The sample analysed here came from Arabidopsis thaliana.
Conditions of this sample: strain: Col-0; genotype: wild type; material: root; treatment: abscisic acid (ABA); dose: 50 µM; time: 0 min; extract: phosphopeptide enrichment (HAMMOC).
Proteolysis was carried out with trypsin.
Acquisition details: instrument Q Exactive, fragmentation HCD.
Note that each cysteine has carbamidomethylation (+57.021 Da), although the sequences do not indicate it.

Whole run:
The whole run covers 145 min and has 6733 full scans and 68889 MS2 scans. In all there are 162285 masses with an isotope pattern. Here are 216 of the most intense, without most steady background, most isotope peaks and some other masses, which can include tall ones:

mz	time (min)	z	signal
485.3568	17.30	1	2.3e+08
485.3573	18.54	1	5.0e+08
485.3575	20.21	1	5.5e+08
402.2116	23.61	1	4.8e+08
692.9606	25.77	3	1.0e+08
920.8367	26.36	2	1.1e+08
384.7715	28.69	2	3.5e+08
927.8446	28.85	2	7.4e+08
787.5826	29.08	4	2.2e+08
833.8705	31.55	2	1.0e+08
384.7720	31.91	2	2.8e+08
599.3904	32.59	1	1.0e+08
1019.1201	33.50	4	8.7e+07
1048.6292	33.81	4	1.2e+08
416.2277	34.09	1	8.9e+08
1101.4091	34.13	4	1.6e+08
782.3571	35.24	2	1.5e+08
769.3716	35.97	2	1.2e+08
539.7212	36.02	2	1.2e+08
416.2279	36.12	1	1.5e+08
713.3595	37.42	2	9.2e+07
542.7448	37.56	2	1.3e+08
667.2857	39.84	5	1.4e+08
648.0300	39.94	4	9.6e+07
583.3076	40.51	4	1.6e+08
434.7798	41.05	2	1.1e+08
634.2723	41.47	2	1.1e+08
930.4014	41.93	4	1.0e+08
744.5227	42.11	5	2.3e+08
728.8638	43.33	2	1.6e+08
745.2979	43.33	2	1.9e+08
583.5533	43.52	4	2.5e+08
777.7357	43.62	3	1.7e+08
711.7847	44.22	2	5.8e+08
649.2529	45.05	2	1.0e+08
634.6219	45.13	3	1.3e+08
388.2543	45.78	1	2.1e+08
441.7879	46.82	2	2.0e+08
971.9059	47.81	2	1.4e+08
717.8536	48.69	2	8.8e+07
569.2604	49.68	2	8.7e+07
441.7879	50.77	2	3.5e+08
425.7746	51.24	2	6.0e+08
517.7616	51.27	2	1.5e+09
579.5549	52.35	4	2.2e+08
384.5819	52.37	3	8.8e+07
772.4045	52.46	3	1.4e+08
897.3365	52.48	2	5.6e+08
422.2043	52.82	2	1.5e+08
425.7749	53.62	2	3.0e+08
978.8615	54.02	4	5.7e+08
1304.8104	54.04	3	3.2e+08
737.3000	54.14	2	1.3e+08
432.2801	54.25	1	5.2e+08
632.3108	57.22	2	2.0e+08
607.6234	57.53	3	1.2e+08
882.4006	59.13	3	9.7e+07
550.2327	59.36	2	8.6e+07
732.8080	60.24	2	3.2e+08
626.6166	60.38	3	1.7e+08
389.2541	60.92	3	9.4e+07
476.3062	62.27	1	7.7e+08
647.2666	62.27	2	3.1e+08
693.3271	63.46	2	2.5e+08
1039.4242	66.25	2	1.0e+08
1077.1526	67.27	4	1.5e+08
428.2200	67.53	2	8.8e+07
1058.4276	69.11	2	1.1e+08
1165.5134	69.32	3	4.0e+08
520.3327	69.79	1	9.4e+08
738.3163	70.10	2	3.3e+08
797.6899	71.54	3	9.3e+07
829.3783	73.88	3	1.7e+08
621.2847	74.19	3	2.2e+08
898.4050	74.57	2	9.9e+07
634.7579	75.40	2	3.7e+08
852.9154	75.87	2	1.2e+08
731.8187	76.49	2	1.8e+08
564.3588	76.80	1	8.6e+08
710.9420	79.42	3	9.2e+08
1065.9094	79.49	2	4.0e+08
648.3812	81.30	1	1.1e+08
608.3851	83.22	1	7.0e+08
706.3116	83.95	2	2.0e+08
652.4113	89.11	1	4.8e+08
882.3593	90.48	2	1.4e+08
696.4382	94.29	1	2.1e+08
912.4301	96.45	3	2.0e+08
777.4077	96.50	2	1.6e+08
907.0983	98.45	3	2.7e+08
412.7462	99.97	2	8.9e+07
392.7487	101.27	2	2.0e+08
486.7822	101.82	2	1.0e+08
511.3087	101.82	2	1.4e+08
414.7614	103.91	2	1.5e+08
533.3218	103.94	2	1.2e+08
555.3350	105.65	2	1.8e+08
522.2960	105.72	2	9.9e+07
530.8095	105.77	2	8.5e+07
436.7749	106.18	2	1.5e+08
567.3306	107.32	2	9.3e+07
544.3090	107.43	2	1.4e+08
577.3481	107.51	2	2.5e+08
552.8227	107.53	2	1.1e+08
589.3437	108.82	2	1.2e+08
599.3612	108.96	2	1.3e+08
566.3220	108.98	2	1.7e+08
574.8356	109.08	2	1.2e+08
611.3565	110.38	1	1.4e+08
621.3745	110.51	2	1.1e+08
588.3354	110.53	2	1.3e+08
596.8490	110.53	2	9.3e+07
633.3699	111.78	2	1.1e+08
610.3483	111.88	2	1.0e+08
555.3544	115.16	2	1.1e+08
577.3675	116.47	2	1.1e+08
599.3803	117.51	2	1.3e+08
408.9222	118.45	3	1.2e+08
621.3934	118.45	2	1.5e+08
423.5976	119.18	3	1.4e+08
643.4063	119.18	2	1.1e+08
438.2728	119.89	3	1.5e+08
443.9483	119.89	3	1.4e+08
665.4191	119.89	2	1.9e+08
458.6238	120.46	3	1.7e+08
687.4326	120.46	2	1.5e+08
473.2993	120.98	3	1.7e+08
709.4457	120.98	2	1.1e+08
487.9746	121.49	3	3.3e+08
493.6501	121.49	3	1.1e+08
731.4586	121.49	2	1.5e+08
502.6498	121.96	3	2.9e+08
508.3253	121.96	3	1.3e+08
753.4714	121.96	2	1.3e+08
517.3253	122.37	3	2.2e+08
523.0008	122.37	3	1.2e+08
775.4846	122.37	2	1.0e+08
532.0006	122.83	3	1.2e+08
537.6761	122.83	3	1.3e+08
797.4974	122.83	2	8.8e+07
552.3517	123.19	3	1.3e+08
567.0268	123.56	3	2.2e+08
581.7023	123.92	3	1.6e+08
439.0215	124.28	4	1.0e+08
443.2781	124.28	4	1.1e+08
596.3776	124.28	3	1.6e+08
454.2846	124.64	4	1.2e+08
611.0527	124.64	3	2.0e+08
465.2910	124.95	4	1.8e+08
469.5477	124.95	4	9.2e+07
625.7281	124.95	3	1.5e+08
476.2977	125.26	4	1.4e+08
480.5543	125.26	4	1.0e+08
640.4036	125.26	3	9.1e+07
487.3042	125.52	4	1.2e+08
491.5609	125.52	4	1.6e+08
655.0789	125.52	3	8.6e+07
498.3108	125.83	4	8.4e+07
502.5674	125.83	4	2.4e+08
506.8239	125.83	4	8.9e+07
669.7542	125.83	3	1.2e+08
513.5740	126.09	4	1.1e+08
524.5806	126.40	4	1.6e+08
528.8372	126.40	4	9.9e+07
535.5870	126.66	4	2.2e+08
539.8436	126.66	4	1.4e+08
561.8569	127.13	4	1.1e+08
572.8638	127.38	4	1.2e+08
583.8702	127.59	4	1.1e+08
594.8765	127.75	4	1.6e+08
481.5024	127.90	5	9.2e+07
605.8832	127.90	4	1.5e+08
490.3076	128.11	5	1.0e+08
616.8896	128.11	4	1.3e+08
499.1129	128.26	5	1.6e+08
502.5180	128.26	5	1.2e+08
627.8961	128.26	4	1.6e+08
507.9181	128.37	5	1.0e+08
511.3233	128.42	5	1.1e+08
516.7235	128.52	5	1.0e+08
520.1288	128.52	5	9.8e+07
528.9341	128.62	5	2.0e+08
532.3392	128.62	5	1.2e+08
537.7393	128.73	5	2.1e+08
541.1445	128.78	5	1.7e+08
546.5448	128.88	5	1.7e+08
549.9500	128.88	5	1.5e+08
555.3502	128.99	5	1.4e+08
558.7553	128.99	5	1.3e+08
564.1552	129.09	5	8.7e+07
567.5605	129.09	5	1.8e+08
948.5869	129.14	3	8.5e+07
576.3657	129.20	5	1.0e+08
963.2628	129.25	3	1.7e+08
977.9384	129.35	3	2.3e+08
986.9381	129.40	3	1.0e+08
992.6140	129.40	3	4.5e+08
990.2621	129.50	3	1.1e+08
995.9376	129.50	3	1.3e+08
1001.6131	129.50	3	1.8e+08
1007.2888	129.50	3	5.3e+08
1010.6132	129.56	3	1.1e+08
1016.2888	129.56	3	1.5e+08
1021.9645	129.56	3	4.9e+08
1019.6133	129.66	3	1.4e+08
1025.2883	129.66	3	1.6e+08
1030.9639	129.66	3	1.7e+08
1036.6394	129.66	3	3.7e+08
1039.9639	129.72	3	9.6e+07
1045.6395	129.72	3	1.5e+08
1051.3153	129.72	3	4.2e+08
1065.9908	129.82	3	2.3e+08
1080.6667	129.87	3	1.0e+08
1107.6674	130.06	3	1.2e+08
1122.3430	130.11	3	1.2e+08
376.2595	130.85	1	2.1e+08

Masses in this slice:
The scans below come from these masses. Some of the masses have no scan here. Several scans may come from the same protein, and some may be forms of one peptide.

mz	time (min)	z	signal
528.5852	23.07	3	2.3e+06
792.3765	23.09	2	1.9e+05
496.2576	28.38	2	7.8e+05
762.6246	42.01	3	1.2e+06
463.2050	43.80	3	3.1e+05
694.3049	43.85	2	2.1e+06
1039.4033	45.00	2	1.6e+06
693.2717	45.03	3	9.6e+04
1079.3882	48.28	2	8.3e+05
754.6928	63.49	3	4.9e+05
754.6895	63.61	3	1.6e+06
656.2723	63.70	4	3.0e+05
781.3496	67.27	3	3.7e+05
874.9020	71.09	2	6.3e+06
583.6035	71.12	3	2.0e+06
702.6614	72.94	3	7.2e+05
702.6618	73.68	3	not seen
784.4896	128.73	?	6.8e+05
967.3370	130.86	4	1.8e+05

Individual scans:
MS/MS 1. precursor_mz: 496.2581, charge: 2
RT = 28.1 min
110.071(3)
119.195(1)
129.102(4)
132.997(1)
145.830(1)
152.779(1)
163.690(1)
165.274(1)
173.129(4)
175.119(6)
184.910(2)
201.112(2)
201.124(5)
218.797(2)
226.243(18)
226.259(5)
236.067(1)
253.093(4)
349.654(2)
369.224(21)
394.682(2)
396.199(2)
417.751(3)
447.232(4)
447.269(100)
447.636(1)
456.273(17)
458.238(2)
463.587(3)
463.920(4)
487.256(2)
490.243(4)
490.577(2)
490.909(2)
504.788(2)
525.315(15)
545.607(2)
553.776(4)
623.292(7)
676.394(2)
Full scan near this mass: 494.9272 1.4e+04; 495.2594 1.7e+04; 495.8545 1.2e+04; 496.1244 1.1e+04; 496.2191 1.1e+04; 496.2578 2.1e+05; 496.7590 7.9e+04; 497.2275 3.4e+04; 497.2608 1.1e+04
Candidates: none found

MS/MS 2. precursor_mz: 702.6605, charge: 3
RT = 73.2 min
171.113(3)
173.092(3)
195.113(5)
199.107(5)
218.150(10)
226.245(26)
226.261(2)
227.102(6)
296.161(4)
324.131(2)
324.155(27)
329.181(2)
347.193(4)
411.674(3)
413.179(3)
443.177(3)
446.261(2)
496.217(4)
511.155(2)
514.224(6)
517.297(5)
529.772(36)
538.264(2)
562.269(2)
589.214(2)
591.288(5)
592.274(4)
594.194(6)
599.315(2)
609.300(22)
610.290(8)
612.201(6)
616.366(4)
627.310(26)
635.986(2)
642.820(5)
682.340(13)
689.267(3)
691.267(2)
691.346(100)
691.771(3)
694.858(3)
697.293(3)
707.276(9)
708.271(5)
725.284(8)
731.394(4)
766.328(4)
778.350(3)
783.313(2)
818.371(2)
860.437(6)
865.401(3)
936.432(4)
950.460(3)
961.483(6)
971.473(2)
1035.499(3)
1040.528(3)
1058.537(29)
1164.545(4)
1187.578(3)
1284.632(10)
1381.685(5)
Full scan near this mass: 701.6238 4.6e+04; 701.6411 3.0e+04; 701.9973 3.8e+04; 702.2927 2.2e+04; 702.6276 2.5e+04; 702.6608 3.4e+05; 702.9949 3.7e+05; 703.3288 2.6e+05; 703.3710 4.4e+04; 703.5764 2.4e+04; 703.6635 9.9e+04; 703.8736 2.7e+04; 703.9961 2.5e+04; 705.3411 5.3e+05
Candidates: {"TAS[+79.9663]GNTLPPEPTEDVAVEAK": "90%", "T[+79.9663]ASGNTLPPEPTEDVAVEAK": "5%"}
The site of the modification is ambiguous.
Interpreted peaks (best match): VA internal (171.113); b2 (173.092); PP internal (195.113); PT internal (199.107); y2 (218.150); PE internal (227.102); PPE internal (324.155); y3-H2O (329.181); y3 (347.193); b5-H3PO4 (413.179); PTED internal (443.177); y4 (446.261); b5 (511.155); b6-H3PO4 (514.224); y5 (517.297); y10(2+) (529.772); b6-H2O (594.194); b6 (612.201); y6 (616.366); b7-H3PO4 (627.310); y12(2+) (642.820); y13-H2O(2+) (682.340); y13(2+) (691.346); a7 (697.293); b7-H2O (707.276); b7 (725.284); y7 (731.394); y8 (860.437); b10-H3PO4 (950.460); y9 (961.483); y10-H2O (1040.528); y10 (1058.537); y11 (1187.578); y12 (1284.632); y13 (1381.685)

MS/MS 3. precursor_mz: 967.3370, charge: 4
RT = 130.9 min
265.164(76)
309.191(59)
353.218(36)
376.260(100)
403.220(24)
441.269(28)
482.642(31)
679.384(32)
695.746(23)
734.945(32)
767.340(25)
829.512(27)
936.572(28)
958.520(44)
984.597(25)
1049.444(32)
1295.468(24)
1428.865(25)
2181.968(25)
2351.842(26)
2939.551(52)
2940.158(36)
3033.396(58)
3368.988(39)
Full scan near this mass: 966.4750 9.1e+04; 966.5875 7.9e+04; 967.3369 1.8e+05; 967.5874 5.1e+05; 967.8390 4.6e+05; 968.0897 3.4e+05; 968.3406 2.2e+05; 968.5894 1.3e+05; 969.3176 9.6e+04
Candidates: unassigned

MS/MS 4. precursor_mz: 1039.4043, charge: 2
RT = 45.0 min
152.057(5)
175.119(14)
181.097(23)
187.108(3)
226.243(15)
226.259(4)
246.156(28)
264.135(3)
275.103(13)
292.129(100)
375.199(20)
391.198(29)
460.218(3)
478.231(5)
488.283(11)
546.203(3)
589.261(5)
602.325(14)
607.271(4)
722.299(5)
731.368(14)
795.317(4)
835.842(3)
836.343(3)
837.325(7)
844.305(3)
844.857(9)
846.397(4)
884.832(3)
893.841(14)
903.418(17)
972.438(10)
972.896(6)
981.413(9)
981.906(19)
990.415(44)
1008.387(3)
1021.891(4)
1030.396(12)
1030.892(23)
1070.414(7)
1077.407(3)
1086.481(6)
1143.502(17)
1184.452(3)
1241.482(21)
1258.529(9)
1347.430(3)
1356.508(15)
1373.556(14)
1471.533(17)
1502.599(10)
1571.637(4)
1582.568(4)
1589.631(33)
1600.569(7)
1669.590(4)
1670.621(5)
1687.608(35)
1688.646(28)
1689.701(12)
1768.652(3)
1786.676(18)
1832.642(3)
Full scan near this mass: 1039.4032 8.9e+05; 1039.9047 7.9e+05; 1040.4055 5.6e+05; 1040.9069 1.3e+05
Candidates: {"YQVSEDDGNS[+79.9663]GDENLEAR": "99%"}
Interpreted peaks: y1 (175.119); VS internal (187.108); y2 (246.156); a2 (264.135); b2-NH3 (275.103); b2 (292.129); y3 (375.199); b3 (391.198); b4-H2O (460.218); b4 (478.231); y4 (488.283); b5-H2O (589.261); y5 (602.325); b5 (607.271); b6 (722.299); y6 (731.368); y15-H3PO4(2+) (795.317); b7 (837.325); y15(2+) (844.305); y16-H3PO4(2+) (844.857); y7 (846.397); y16-H2O(2+) (884.832); y16(2+) (893.841); y8 (903.418); y9-H3PO4 (972.438); precursor-H3PO4(2+) (990.415); b9 (1008.387); precursor-H2O(2+) (1030.396); precursor-NH3(2+) (1030.892); y9 (1070.414); b10-H3PO4 (1077.407); y10-H3PO4 (1086.481); y11-H3PO4 (1143.502); y10 (1184.452); y11 (1241.482); y12-H3PO4 (1258.529); b12 (1347.430); y12 (1356.508); y13-H3PO4 (1373.556); y13 (1471.533); y14-H3PO4 (1502.599); y14-H2O (1582.568); y15-H3PO4 (1589.631); y14 (1600.569); y15-H2O (1669.590); y15 (1687.608); y16-H2O (1768.652); y16 (1786.676); b16 (1832.642)

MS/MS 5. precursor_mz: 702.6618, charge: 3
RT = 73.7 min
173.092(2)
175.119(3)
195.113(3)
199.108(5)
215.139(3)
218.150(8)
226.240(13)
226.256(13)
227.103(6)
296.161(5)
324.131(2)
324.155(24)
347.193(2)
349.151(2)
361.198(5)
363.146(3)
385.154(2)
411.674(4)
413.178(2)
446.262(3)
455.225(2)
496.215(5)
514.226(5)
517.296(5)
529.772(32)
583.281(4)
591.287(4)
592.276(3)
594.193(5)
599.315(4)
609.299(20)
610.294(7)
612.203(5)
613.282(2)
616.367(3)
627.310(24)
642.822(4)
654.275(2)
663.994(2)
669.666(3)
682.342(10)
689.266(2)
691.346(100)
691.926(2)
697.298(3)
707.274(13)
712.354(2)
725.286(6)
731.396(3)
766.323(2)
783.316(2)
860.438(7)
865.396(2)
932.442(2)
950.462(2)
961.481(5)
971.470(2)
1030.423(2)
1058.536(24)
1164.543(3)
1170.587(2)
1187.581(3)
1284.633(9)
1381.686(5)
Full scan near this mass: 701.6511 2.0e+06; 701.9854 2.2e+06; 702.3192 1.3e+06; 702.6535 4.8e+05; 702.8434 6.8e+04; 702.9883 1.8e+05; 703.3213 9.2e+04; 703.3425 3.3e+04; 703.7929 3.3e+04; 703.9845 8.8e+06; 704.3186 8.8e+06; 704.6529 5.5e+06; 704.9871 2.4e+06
The same precursor as scan 2 and at about the same time. Recurring here: that scan's y9, y10, y10(2+), y11, y12, y12(2+), y13 and y13(2+).
Candidates: {"TAS[+79.9663]GNTLPPEPTEDVAVEAK": "90%", "T[+79.9663]ASGNTLPPEPTEDVAVEAK": "5%"}
The site of the modification is ambiguous.
Interpreted peaks (best match): b2 (173.092); PP internal (195.113); PT internal (199.108); TL internal (215.139); y2 (218.150); PE internal (227.103); PPE internal (324.155); y3 (347.193); b5-H3PO4 (413.178); y4 (446.262); b6-H3PO4 (514.226); y5 (517.296); y10(2+) (529.772); b6-H2O (594.193); b6 (612.203); PTEDVA internal (613.282); y6 (616.367); b7-H3PO4 (627.310); y12(2+) (642.822); y13-H2O(2+) (682.342); y13(2+) (691.346); b7-H2O (707.274); b7 (725.286); y7 (731.396); y8 (860.438); b10-H3PO4 (950.462); y9 (961.481); b10-H2O (1030.423); y10 (1058.536); y11 (1187.581); y12 (1284.633); y13 (1381.686)

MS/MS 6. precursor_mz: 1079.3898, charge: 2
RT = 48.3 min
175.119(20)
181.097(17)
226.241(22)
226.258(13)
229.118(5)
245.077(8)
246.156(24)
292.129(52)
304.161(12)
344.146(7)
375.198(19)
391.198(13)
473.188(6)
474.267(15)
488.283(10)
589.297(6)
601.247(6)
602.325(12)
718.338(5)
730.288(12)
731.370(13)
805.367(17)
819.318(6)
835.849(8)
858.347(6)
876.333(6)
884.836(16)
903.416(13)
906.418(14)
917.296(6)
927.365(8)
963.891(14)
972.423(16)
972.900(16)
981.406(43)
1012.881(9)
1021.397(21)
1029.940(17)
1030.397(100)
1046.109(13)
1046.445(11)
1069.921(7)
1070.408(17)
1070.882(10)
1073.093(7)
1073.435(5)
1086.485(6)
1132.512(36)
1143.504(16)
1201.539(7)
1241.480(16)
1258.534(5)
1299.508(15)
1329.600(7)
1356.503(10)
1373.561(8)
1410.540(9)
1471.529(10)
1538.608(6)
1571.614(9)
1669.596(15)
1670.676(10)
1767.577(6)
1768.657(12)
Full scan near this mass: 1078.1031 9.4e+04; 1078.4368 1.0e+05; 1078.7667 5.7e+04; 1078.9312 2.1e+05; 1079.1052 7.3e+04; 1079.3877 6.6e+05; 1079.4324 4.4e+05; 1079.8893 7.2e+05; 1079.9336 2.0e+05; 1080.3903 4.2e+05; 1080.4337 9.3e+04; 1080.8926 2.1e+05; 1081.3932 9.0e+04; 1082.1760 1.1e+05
Compared with scan 4, the neutral mass is about 79.97 Da heavier. Recurring here: that scan's y4, y5, y6, y8, y9, y11, y12 and y13. Shifted by that mass: that scan's b7 to 917.296, y15 to 1767.577.
Candidates: {"YQVS[+79.9663]EDDGNS[+79.9663]GDENLEAR": "99%"}
Interpreted peaks: y1 (175.119); ED internal (245.077); y2 (246.156); b2 (292.129); y3 (375.198); b3 (391.198); y4 (488.283); y5 (602.325); y6 (731.370); b7-H3PO4 (819.318); b8-H3PO4 (876.333); y16-H3PO4(2+) (884.836); y8 (903.416); b7 (917.296); precursor-H3PO4(2+) (1030.397); y9 (1070.408); precursor-NH3(2+) (1070.882); y10-H3PO4 (1086.485); y11-H3PO4 (1143.504); y11 (1241.480); y12-H3PO4 (1258.534); y12 (1356.503); y13-H3PO4 (1373.561); y13 (1471.529); y15-H3PO4 (1669.596); y15 (1767.577); y16-H3PO4 (1768.657)

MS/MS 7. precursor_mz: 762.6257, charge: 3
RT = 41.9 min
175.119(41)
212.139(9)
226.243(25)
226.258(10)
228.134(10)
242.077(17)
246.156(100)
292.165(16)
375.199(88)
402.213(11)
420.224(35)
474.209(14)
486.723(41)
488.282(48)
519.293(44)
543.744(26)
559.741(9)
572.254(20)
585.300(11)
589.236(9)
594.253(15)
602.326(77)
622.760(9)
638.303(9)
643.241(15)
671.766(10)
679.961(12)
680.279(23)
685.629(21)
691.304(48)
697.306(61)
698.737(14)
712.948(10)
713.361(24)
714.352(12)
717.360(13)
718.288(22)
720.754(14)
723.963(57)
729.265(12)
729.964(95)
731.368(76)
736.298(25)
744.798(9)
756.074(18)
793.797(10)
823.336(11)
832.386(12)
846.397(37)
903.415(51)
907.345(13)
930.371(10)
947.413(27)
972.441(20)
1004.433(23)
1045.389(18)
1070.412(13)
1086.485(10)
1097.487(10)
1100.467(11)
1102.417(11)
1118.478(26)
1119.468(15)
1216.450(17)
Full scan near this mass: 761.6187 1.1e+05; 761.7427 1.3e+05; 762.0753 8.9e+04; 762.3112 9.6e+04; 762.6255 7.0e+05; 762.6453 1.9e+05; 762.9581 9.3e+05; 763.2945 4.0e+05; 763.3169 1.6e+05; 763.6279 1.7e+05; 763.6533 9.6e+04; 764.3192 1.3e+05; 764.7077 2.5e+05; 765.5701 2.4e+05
Compared with scan 6, this peptide measures about 128.09 Da heavier. The peaks in common include that scan's y1, y2, y3, y4, y5, y6, y8 and y9. Moved by the same mass: scan 6's b2 to 420.224 (b3 here), b3 to 519.293 (b4 here), b7 to 1045.389 (b8 here).
Candidates: {"KYQVS[+79.9663]EDDGNS[+79.9663]GDENLEAR": "99%"}
Interpreted peaks: y1 (175.119); QV internal (228.134); y2 (246.156); b2 (292.165); y3 (375.199); b3-H2O (402.213); b3 (420.224); b8-H3PO4(2+) (474.209); y9-H3PO4(2+) (486.723); y4 (488.282); b4 (519.293); y10-H3PO4(2+) (543.744); b10-H3PO4(2+) (559.741); y11-H3PO4(2+) (572.254); y5-NH3 (585.300); y5 (602.326); b11-H3PO4(2+) (643.241); y6-H2O (713.361); b6-H3PO4 (717.360); b13-H3PO4(2+) (729.265); precursor-H3PO4(3+) (729.964); y6 (731.368); b7-H3PO4 (832.386); y7 (846.397); y8 (903.415); b16-H3PO4(2+) (907.345); b8-H3PO4 (947.413); y9-H3PO4 (972.441); b9-H3PO4 (1004.433); b8 (1045.389); y9 (1070.412); y10-H3PO4 (1086.485); b9 (1102.417); b10-H3PO4 (1118.478); b10 (1216.450)

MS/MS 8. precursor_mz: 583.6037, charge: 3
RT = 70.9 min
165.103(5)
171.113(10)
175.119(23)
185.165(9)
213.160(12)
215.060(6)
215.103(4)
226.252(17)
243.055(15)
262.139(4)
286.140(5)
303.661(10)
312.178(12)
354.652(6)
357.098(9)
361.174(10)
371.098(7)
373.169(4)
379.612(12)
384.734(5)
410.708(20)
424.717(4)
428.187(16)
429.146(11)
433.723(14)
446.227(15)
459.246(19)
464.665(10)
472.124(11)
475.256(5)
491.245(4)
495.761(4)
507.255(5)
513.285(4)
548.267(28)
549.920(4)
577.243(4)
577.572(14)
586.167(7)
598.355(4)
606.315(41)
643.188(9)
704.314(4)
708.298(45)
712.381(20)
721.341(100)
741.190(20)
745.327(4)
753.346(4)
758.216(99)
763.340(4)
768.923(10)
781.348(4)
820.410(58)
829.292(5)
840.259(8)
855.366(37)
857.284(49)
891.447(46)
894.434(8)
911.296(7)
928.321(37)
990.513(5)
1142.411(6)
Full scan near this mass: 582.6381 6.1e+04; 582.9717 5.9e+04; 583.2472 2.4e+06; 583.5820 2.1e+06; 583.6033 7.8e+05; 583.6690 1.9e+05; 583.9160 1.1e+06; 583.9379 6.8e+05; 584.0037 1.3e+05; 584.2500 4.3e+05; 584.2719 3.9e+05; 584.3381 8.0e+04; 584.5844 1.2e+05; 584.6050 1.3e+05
Candidates: {"TPSKIS[+79.9663]SIFCGTQDK": "60%", "T[+79.9663]PSKISSIFCGTQDK": "20%", "TPSKISS[+79.9663]IFCGTQDK": "15%", "TPS[+79.9663]KISSIFCGTQDK": "5%"}
The site of the modification is ambiguous.
Interpreted peaks (best match): a2 (171.113); y2 (262.139); b3 (286.140); y6(2+) (354.652); y3-NH3 (373.169); y7(2+) (428.187); y4 (491.245); y5 (548.267); y14(3+) (549.920); y6 (708.298); b7-H2O (763.340); b7 (781.348); y7 (855.366); b8 (894.434)

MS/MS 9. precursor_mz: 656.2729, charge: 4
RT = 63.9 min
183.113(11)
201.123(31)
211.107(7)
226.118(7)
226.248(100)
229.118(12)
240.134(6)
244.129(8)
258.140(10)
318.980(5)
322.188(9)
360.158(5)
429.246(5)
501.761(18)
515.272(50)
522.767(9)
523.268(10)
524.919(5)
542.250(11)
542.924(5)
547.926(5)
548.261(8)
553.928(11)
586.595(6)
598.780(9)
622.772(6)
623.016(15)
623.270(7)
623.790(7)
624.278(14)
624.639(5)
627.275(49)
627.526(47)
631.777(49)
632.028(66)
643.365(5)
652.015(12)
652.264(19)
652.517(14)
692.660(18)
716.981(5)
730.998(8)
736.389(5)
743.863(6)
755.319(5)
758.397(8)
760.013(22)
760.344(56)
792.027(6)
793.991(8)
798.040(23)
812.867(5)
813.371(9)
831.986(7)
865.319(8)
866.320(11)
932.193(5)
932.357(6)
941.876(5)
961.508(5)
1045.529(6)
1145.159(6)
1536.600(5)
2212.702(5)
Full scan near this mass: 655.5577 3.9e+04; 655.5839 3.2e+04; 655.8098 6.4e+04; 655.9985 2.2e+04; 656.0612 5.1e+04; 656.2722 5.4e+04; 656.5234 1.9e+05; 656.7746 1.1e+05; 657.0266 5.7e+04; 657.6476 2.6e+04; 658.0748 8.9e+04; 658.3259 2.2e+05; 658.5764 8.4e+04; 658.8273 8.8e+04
Candidates: {"KDDFEDDS[+79.9663]SEKDEPFDKPWGR": "50%", "KDDFEDDSS[+79.9663]EKDEPFDKPWGR": "40%"}
The site of the modification is ambiguous.
Interpreted peaks (best match): b2-H2O (226.118); b2 (244.129); y4(2+) (258.140); y5(2+) (322.188); PFD internal (360.158); y8(2+) (501.761); y4 (515.272); y14(3+) (586.595); y10(2+) (623.790); precursor-H3PO4(4+) (631.777); precursor-H3PO4(4+) isotope (632.028); y5 (643.365); precursor-NH3(4+) (652.015); precursor-NH3(4+) isotope (652.264); precursor-NH3(4+) 2nd isotope (652.517); y12-NH3(2+) (743.863); y18(3+) (755.319); y6 (758.397); y20(3+) (831.986); b7 (865.319)

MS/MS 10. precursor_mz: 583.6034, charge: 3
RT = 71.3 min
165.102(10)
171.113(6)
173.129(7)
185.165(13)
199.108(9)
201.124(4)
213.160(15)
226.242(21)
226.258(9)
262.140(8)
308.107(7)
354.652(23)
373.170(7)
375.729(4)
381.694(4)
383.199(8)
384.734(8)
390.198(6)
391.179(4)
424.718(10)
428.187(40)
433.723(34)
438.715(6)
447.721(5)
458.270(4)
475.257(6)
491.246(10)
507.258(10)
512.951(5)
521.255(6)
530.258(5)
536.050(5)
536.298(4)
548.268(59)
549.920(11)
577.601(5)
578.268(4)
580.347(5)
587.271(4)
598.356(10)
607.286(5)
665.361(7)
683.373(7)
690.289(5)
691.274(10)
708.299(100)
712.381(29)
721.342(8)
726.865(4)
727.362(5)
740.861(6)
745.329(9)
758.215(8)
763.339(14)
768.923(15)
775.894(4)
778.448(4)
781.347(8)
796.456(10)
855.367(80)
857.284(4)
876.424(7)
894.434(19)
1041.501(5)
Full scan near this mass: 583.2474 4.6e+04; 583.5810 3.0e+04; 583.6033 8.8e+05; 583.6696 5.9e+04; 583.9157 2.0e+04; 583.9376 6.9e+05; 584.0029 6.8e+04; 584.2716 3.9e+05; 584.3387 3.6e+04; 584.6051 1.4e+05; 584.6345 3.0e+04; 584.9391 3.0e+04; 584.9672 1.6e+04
Candidates: {"TPS[+79.9663]KISSIFCGTQDK": "85%", "TPSKIS[+79.9663]SIFCGTQDK": "10%"}
The site of the modification is ambiguous.
Interpreted peaks (best match): a2 (171.113); IS-CO internal (173.129); b2 (199.108); IS internal (201.124); y2 (262.140); FC internal (308.107); y6(2+) (354.652); y3-NH3 (373.170); y3 (390.198); b7(2+) (391.179); y7(2+) (428.187); b8-H2O(2+) (438.715); b8(2+) (447.721); y4 (491.246); b9(2+) (521.255); y5-H2O (530.258); y5 (548.268); y14(3+) (549.920); precursor-H2O(3+) (577.601); b5 (607.286); b7-H3PO4 (683.373); y6-H2O (690.289); y6-NH3 (691.274); y6 (708.299); y13-H3PO4(2+) (726.865); y13-H3PO4(2+) isotope (727.362); b7-H2O (763.339); b7 (781.347); b8-H3PO4 (796.456); y7 (855.367); b8-H2O (876.424); b8 (894.434); b9 (1041.501)

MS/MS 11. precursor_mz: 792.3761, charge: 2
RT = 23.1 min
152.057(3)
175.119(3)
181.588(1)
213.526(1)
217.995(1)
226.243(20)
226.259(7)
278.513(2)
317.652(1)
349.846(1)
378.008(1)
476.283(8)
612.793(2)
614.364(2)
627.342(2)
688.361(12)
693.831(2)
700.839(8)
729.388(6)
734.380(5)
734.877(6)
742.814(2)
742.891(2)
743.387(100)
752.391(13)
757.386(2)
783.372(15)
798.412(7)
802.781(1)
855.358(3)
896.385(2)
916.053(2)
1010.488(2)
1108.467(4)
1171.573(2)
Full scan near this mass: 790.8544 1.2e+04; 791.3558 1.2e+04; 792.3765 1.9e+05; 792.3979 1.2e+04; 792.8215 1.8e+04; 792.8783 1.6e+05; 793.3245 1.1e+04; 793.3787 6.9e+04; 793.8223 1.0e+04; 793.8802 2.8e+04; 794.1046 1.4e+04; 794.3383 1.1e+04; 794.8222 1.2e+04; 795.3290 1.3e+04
Candidates: {"LKSERDS[+79.9663]PDTSLR": "90%"}
Interpreted peaks: y1 (175.119); y4 (476.283); b5 (614.364); y6 (688.361); b6 (729.388); precursor-H3PO4(2+) (743.387); y7-H3PO4 (757.386); precursor-H2O(2+) (783.372); b7-H3PO4 (798.412); y7 (855.358); b7 (896.385); b9-H3PO4 (1010.488); b9 (1108.467)

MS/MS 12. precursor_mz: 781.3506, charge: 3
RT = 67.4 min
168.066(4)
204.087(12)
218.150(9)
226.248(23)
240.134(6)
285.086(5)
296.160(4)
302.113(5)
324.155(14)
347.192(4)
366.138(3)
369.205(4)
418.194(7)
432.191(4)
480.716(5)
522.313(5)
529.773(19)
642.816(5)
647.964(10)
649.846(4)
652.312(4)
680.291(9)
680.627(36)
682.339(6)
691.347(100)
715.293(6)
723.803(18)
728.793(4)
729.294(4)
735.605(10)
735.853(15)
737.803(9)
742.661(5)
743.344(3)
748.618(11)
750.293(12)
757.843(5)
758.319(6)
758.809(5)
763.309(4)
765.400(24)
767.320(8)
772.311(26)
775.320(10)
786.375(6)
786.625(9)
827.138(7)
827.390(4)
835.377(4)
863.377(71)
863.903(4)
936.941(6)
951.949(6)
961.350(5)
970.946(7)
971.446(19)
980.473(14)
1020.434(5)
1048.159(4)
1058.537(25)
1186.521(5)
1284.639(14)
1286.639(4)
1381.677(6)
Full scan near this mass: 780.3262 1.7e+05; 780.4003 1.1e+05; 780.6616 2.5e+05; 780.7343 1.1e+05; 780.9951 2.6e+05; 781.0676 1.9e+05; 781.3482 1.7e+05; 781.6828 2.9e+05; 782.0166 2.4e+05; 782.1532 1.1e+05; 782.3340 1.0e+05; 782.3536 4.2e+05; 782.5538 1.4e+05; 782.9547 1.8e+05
Relative to scan 5, the neutral mass is about 236.07 Da heavier. Recurring here: scan 5's y2, y3, y10, y10(2+), y12, y12(2+), y13 and y13(2+). Moved by the same mass: scan 5's b7 to 961.350 (b8 here).
Candidates: {"RTAS[+79.9663]GNT[+79.9663]LPPEPTEDVAVEAK": "50%", "RT[+79.9663]AS[+79.9663]GNTLPPEPTEDVAVEAK": "20%", "RT[+79.9663]ASGNT[+79.9663]LPPEPTEDVAVEAK": "15%"}
The site of the modification is ambiguous.
Interpreted peaks (best match): y2 (218.150); PPE internal (324.155); y3 (347.192); b8-H3PO4(2+) (432.191); b9-H3PO4(2+) (480.716); y10(2+) (529.773); y12(2+) (642.816); y13-H2O(2+) (682.339); y13(2+) (691.347); b7-H3PO4 (750.293); b8-H3PO4 (863.377); b8 (961.350); y10 (1058.537); b11-H3PO4 (1186.521); y12 (1284.639); y13 (1381.677)

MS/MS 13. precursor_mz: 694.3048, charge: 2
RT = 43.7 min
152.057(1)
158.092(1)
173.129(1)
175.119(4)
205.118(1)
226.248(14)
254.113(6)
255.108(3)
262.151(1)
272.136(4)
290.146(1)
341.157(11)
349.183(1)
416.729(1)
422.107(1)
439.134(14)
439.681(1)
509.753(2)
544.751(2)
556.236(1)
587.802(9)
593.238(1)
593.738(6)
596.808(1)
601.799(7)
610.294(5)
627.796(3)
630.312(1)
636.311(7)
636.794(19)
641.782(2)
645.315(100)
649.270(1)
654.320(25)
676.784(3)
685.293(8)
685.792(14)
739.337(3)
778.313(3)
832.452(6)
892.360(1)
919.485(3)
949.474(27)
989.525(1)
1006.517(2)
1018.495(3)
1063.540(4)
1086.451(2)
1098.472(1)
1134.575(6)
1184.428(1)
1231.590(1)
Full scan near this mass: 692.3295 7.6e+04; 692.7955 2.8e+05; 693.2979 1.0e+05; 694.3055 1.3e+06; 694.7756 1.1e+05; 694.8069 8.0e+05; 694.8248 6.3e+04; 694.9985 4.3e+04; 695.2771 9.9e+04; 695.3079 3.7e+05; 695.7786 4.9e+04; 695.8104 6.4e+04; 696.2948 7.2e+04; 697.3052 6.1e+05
Candidates: {"DRS[+79.9663]PLENFSSR": "99%"}
Interpreted peaks: y1-NH3 (158.092); y1 (175.119); b2-NH3 (255.108); y2 (262.151); b2 (272.136); b3-H3PO4 (341.157); y3 (349.183); b3-NH3 (422.107); b3 (439.134); y9-H3PO4(2+) (509.753); y10-H3PO4(2+) (587.802); y5 (610.294); y10(2+) (636.794); precursor-H3PO4(2+) (645.315); b5 (649.270); precursor-H2O(2+) (685.293); precursor-NH3(2+) (685.792); y6 (739.337); b6 (778.313); b7 (892.360); y8 (949.474); y9-H3PO4 (1018.495)

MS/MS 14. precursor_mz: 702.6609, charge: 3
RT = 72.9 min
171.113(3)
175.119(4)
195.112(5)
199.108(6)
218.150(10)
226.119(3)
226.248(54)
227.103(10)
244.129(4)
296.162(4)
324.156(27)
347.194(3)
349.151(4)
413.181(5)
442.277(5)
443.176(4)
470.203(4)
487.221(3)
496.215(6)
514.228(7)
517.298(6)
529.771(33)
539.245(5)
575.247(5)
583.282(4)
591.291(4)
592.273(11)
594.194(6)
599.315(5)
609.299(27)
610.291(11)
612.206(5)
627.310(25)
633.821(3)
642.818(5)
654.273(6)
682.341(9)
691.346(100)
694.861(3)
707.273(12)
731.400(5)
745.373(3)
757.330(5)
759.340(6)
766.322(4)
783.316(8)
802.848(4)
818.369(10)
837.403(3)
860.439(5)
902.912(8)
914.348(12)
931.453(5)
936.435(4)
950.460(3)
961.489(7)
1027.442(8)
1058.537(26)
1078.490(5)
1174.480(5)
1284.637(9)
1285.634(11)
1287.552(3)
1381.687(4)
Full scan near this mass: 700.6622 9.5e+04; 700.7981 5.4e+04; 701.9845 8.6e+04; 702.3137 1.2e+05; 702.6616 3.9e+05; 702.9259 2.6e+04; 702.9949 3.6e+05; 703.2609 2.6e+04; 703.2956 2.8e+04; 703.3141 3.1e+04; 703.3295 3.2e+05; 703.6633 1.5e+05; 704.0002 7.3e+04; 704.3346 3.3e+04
Same precursor as scan 2 and at about the same time. A modification may sit on another residue here, which would move the fragments between the two sites. The peaks in common include that scan's y8, y9, y10, y10(2+), y12, y12(2+), y13 and y13(2+).
Candidates: {"T[+79.9663]ASGNTLPPEPTEDVAVEAK": "55%", "TAS[+79.9663]GNTLPPEPTEDVAVEAK": "40%"}
The site of the modification is ambiguous.
Interpreted peaks (best match): VA internal (171.113); PP internal (195.112); PT internal (199.108); y2 (218.150); PE internal (227.103); PPE internal (324.156); y3 (347.194); b5-H3PO4 (413.181); PTED internal (443.176); b6-H3PO4 (514.228); y5 (517.298); y10(2+) (529.771); b6-H2O (594.194); b6 (612.206); b7-H3PO4 (627.310); y12-H2O(2+) (633.821); y12(2+) (642.818); y13-H2O(2+) (682.341); y13(2+) (691.346); b7-H2O (707.273); y7 (731.400); y8 (860.439); b10-H3PO4 (950.460); y9 (961.489); y10 (1058.537); y12 (1284.637); y12 isotope (1285.634); y13 (1381.687)

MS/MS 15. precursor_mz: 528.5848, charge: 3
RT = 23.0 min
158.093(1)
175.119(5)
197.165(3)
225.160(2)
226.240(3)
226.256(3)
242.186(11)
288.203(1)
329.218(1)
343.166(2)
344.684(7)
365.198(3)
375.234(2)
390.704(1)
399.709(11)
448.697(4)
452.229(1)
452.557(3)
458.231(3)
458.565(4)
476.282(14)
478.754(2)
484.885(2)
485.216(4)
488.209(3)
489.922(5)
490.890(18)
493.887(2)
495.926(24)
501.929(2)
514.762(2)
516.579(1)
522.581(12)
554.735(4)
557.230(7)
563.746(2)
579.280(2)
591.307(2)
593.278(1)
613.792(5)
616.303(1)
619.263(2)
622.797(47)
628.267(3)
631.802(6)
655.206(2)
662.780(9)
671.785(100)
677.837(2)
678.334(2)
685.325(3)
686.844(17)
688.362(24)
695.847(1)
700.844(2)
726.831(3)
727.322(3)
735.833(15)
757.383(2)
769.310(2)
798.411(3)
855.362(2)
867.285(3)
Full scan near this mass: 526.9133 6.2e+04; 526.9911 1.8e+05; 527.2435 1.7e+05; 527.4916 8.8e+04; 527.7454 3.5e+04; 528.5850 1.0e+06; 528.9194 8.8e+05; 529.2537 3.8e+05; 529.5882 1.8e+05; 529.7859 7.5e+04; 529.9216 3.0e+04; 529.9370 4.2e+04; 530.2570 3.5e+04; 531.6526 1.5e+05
The same neutral mass as scan 11, at another charge and at about the same time. Recurring here: scan 11's y1, y4, y6 and y7.
Candidates: {"LKSERDS[+79.9663]PDTSLR": "99%"}
Interpreted peaks: y1-NH3 (158.093); y1 (175.119); b2-NH3 (225.160); b2 (242.186); y2 (288.203); b3 (329.218); y6(2+) (344.684); b6(2+) (365.198); y3 (375.234); b7-H3PO4(2+) (399.709); b7(2+) (448.697); y4 (476.282); SERD internal (488.209); y12(3+) (490.890); precursor-H3PO4(3+) (495.926); y9-H3PO4(2+) (514.762); precursor-H2O(3+) (522.581); b9(2+) (554.735); y9(2+) (563.746); y10-H3PO4(2+) (579.280); y5 (591.307); y10-H2O(2+) (619.263); y11-H3PO4(2+) (622.797); y10(2+) (628.267); y11-H2O(2+) (662.780); y11(2+) (671.785); y12-H3PO4(2+) (686.844); y6 (688.362); y12-H2O(2+) (726.831); y12-NH3(2+) (727.322); y12(2+) (735.833); y7-H3PO4 (757.383); b7-H3PO4 (798.411); y7 (855.362)

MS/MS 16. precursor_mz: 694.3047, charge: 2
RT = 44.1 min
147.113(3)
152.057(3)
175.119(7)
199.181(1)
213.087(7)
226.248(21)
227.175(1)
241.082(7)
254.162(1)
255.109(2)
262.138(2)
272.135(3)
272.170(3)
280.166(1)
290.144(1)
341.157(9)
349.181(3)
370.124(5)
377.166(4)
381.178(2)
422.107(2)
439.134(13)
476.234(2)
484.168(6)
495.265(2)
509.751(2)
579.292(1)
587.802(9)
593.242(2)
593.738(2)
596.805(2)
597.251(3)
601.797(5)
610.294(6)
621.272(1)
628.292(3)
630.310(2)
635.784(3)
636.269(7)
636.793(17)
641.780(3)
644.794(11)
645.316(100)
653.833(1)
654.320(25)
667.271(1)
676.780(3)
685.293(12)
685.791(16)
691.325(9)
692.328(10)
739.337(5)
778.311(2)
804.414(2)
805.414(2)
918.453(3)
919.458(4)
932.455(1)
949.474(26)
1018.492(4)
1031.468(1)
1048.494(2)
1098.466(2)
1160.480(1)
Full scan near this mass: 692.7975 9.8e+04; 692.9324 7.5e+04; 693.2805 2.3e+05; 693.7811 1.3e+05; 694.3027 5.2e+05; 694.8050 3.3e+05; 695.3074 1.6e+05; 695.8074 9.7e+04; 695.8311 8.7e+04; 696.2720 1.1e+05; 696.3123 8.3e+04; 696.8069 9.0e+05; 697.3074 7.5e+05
The same precursor as scan 13 and at about the same time. Recurring here: that scan's b3, b6, y1, y3, y5, y6, y8 and y10(2+).
Candidates: {"DRS[+79.9663]PLENFSSR": "99%"}
Interpreted peaks: y1 (175.119); b2-NH3 (255.109); b2 (272.135); b3-H3PO4 (341.157); y3 (349.181); b3-NH3 (422.107); b3 (439.134); y9-H3PO4(2+) (509.751); y10-H3PO4(2+) (587.802); y5 (610.294); y10(2+) (636.793); precursor-H3PO4(2+) (645.316); precursor-H2O(2+) (685.293); precursor-NH3(2+) (685.791); y6 (739.337); b6 (778.311); y8-NH3 (932.455); y8 (949.474); y9-H3PO4 (1018.492); y9-H2O (1098.466)

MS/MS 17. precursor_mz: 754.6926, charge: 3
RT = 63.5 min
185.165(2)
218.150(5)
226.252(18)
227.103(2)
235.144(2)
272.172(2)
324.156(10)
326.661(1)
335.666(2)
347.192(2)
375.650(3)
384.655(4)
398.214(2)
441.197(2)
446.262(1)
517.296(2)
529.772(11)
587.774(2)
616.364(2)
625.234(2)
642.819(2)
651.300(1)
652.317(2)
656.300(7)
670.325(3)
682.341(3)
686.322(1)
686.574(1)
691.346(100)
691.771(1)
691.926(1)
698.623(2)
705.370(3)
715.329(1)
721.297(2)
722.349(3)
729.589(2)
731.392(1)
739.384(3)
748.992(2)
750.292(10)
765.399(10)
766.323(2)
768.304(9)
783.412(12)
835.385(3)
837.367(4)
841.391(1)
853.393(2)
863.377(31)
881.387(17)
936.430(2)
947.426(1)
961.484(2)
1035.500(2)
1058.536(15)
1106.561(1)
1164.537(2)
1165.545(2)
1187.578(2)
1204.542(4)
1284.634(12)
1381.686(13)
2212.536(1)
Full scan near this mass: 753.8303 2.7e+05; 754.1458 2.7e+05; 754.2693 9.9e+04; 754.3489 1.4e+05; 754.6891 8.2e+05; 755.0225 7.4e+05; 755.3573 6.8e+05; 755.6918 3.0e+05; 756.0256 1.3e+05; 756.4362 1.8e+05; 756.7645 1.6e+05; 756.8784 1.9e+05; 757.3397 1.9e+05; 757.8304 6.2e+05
Relative to scan 5, the neutral mass is about 156.09 Da heavier. Recurring here: that scan's y9, y10, y10(2+), y11, y12, y12(2+), y13 and y13(2+). Shifted by that mass: scan 5's b6 to 768.304 (b7 here), b7 to 881.387 (b8 here).
Candidates: {"RTAS[+79.9663]GNTLPPEPTEDVAVEAK": "75%", "RT[+79.9663]ASGNTLPPEPTEDVAVEAK": "25%"}
The site of the modification is ambiguous.
Interpreted peaks (best match): y2 (218.150); PE internal (227.103); PPE internal (324.156); b7-H3PO4(2+) (335.666); y3 (347.192); b7-H2O(2+) (375.650); b7(2+) (384.655); b4-H3PO4 (398.214); b8(2+) (441.197); y4 (446.262); y5 (517.296); y10(2+) (529.772); y6 (616.364); y12(2+) (642.819); b12(2+) (651.300); b7-H3PO4 (670.325); y13-H2O(2+) (682.341); y13(2+) (691.346); y7 (731.392); b7-H2O (750.292); b7 (768.304); b8-H3PO4 (783.412); a8 (853.393); b8-H2O (863.377); b8 (881.387); y9 (961.484); y10 (1058.536); b11-H3PO4 (1106.561); y11 (1187.578); b11 (1204.542); y12 (1284.634); y13 (1381.686)

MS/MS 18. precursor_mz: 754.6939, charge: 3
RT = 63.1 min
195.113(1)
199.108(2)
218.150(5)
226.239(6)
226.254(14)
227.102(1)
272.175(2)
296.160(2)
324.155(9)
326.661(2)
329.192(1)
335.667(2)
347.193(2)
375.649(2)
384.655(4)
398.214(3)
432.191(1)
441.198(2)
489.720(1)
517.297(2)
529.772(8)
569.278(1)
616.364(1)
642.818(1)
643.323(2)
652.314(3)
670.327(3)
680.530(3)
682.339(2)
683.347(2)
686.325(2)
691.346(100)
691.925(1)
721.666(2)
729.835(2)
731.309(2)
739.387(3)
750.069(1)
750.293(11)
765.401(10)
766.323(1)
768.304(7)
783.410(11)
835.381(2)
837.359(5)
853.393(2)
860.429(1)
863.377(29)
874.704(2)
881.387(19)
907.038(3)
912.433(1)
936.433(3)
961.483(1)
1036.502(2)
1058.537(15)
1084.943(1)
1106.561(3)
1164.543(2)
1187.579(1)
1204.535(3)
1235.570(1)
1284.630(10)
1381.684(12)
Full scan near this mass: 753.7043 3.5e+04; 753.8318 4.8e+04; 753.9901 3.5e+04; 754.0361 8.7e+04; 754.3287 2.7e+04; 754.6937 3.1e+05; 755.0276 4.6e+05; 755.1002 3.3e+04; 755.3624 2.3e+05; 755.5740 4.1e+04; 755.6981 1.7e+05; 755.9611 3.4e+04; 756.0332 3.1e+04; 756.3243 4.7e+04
Relative to scan 5, the neutral mass is about 156.10 Da heavier. The peaks in common include scan 5's y9, y10, y10(2+), y11, y12, y12(2+), y13 and y13(2+). Moved by the same mass: that scan's b2 to 329.192 (b3 here), b6 to 768.304 (b7 here), b7 to 881.387 (b8 here).
Candidates: {"RTAS[+79.9663]GNTLPPEPTEDVAVEAK": "95%"}
Interpreted peaks: PP internal (195.113); PT internal (199.108); y2 (218.150); PE internal (227.102); PPE internal (324.155); b3 (329.192); b7-H3PO4(2+) (335.667); y3 (347.193); b7-H2O(2+) (375.649); b7(2+) (384.655); b4-H3PO4 (398.214); b8-H2O(2+) (432.191); b8(2+) (441.198); b9(2+) (489.720); y5 (517.297); y10(2+) (529.772); b6-H3PO4 (569.278); y6 (616.364); y12(2+) (642.818); y12(2+) isotope (643.323); b7-H3PO4 (670.327); y13-H2O(2+) (682.339); y13(2+) (691.346); b7-H2O (750.293); b7 (768.304); b8-H3PO4 (783.410); a8 (853.393); y8 (860.429); b8-H2O (863.377); b8 (881.387); y9 (961.483); y10 (1058.537); b11-H3PO4 (1106.561); y11 (1187.579); b11 (1204.535); y12 (1284.630); y13 (1381.684)

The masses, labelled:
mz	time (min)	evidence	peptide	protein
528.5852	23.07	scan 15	LKSERDS[+79.9663]PDTSLR	DEUBAD domain-containing protein (A0A5S9XI68)
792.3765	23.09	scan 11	LKSERDS[+79.9663]PDTSLR	DEUBAD domain-containing protein (A0A5S9XI68)
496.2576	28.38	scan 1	no label	-
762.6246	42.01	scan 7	KYQVS[+79.9663]EDDGNS[+79.9663]GDENLEAR	DEUBAD domain-containing protein (A0A5S9XI68)
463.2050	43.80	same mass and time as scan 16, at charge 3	DRS[+79.9663]PLENFSSR	DEUBAD domain-containing protein (A0A5S9XI68)
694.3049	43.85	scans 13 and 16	DRS[+79.9663]PLENFSSR	DEUBAD domain-containing protein (A0A5S9XI68)
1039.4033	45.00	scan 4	YQVSEDDGNS[+79.9663]GDENLEAR	DEUBAD domain-containing protein (A0A5S9XI68)
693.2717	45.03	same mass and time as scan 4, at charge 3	YQVSEDDGNS[+79.9663]GDENLEAR	DEUBAD domain-containing protein (A0A5S9XI68)
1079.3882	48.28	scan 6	YQVS[+79.9663]EDDGNS[+79.9663]GDENLEAR	DEUBAD domain-containing protein (A0A5S9XI68)
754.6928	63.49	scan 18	RTAS[+79.9663]GNTLPPEPTEDVAVEAK	PLIM2B
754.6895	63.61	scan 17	RTAS[+79.9663]GNTLPPEPTEDVAVEAK (site uncertain)	PLIM2B
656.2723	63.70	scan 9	KDDFEDDS[+79.9663]SEKDEPFDKPWGR (site uncertain)	DEUBAD domain-containing protein (A0A5S9XI68)
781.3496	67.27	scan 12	RTAS[+79.9663]GNT[+79.9663]LPPEPTEDVAVEAK (site uncertain)	PLIM2B
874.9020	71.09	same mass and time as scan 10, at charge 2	TPS[+79.9663]KISSIFCGTQDK (site uncertain)	PLIM2B
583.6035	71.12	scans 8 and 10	TPS[+79.9663]KISSIFCGTQDK (site uncertain)	PLIM2B
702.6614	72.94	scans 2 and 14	TAS[+79.9663]GNTLPPEPTEDVAVEAK (site uncertain)	PLIM2B
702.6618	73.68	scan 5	TAS[+79.9663]GNTLPPEPTEDVAVEAK (site uncertain)	PLIM2B
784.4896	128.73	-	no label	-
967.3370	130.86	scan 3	no label	-

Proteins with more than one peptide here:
- Scans 2, 5, 8, 10, 12, 14, 17 and 18: 3 peptides of LIM domain-containing protein PLIM2b (PLIM2B, Q1ECF5). These scans cover residues 89-103 and 177-197 of its 205 residues.
- Scans 4, 6, 7, 9, 11, 13, 15 and 16: 5 peptides of DEUBAD domain-containing protein (C24_LOCUS14798, A0A5S9XI68). These scans cover residues 227-247, 453-465, 615-625 and 704-722 of its 1299 residues.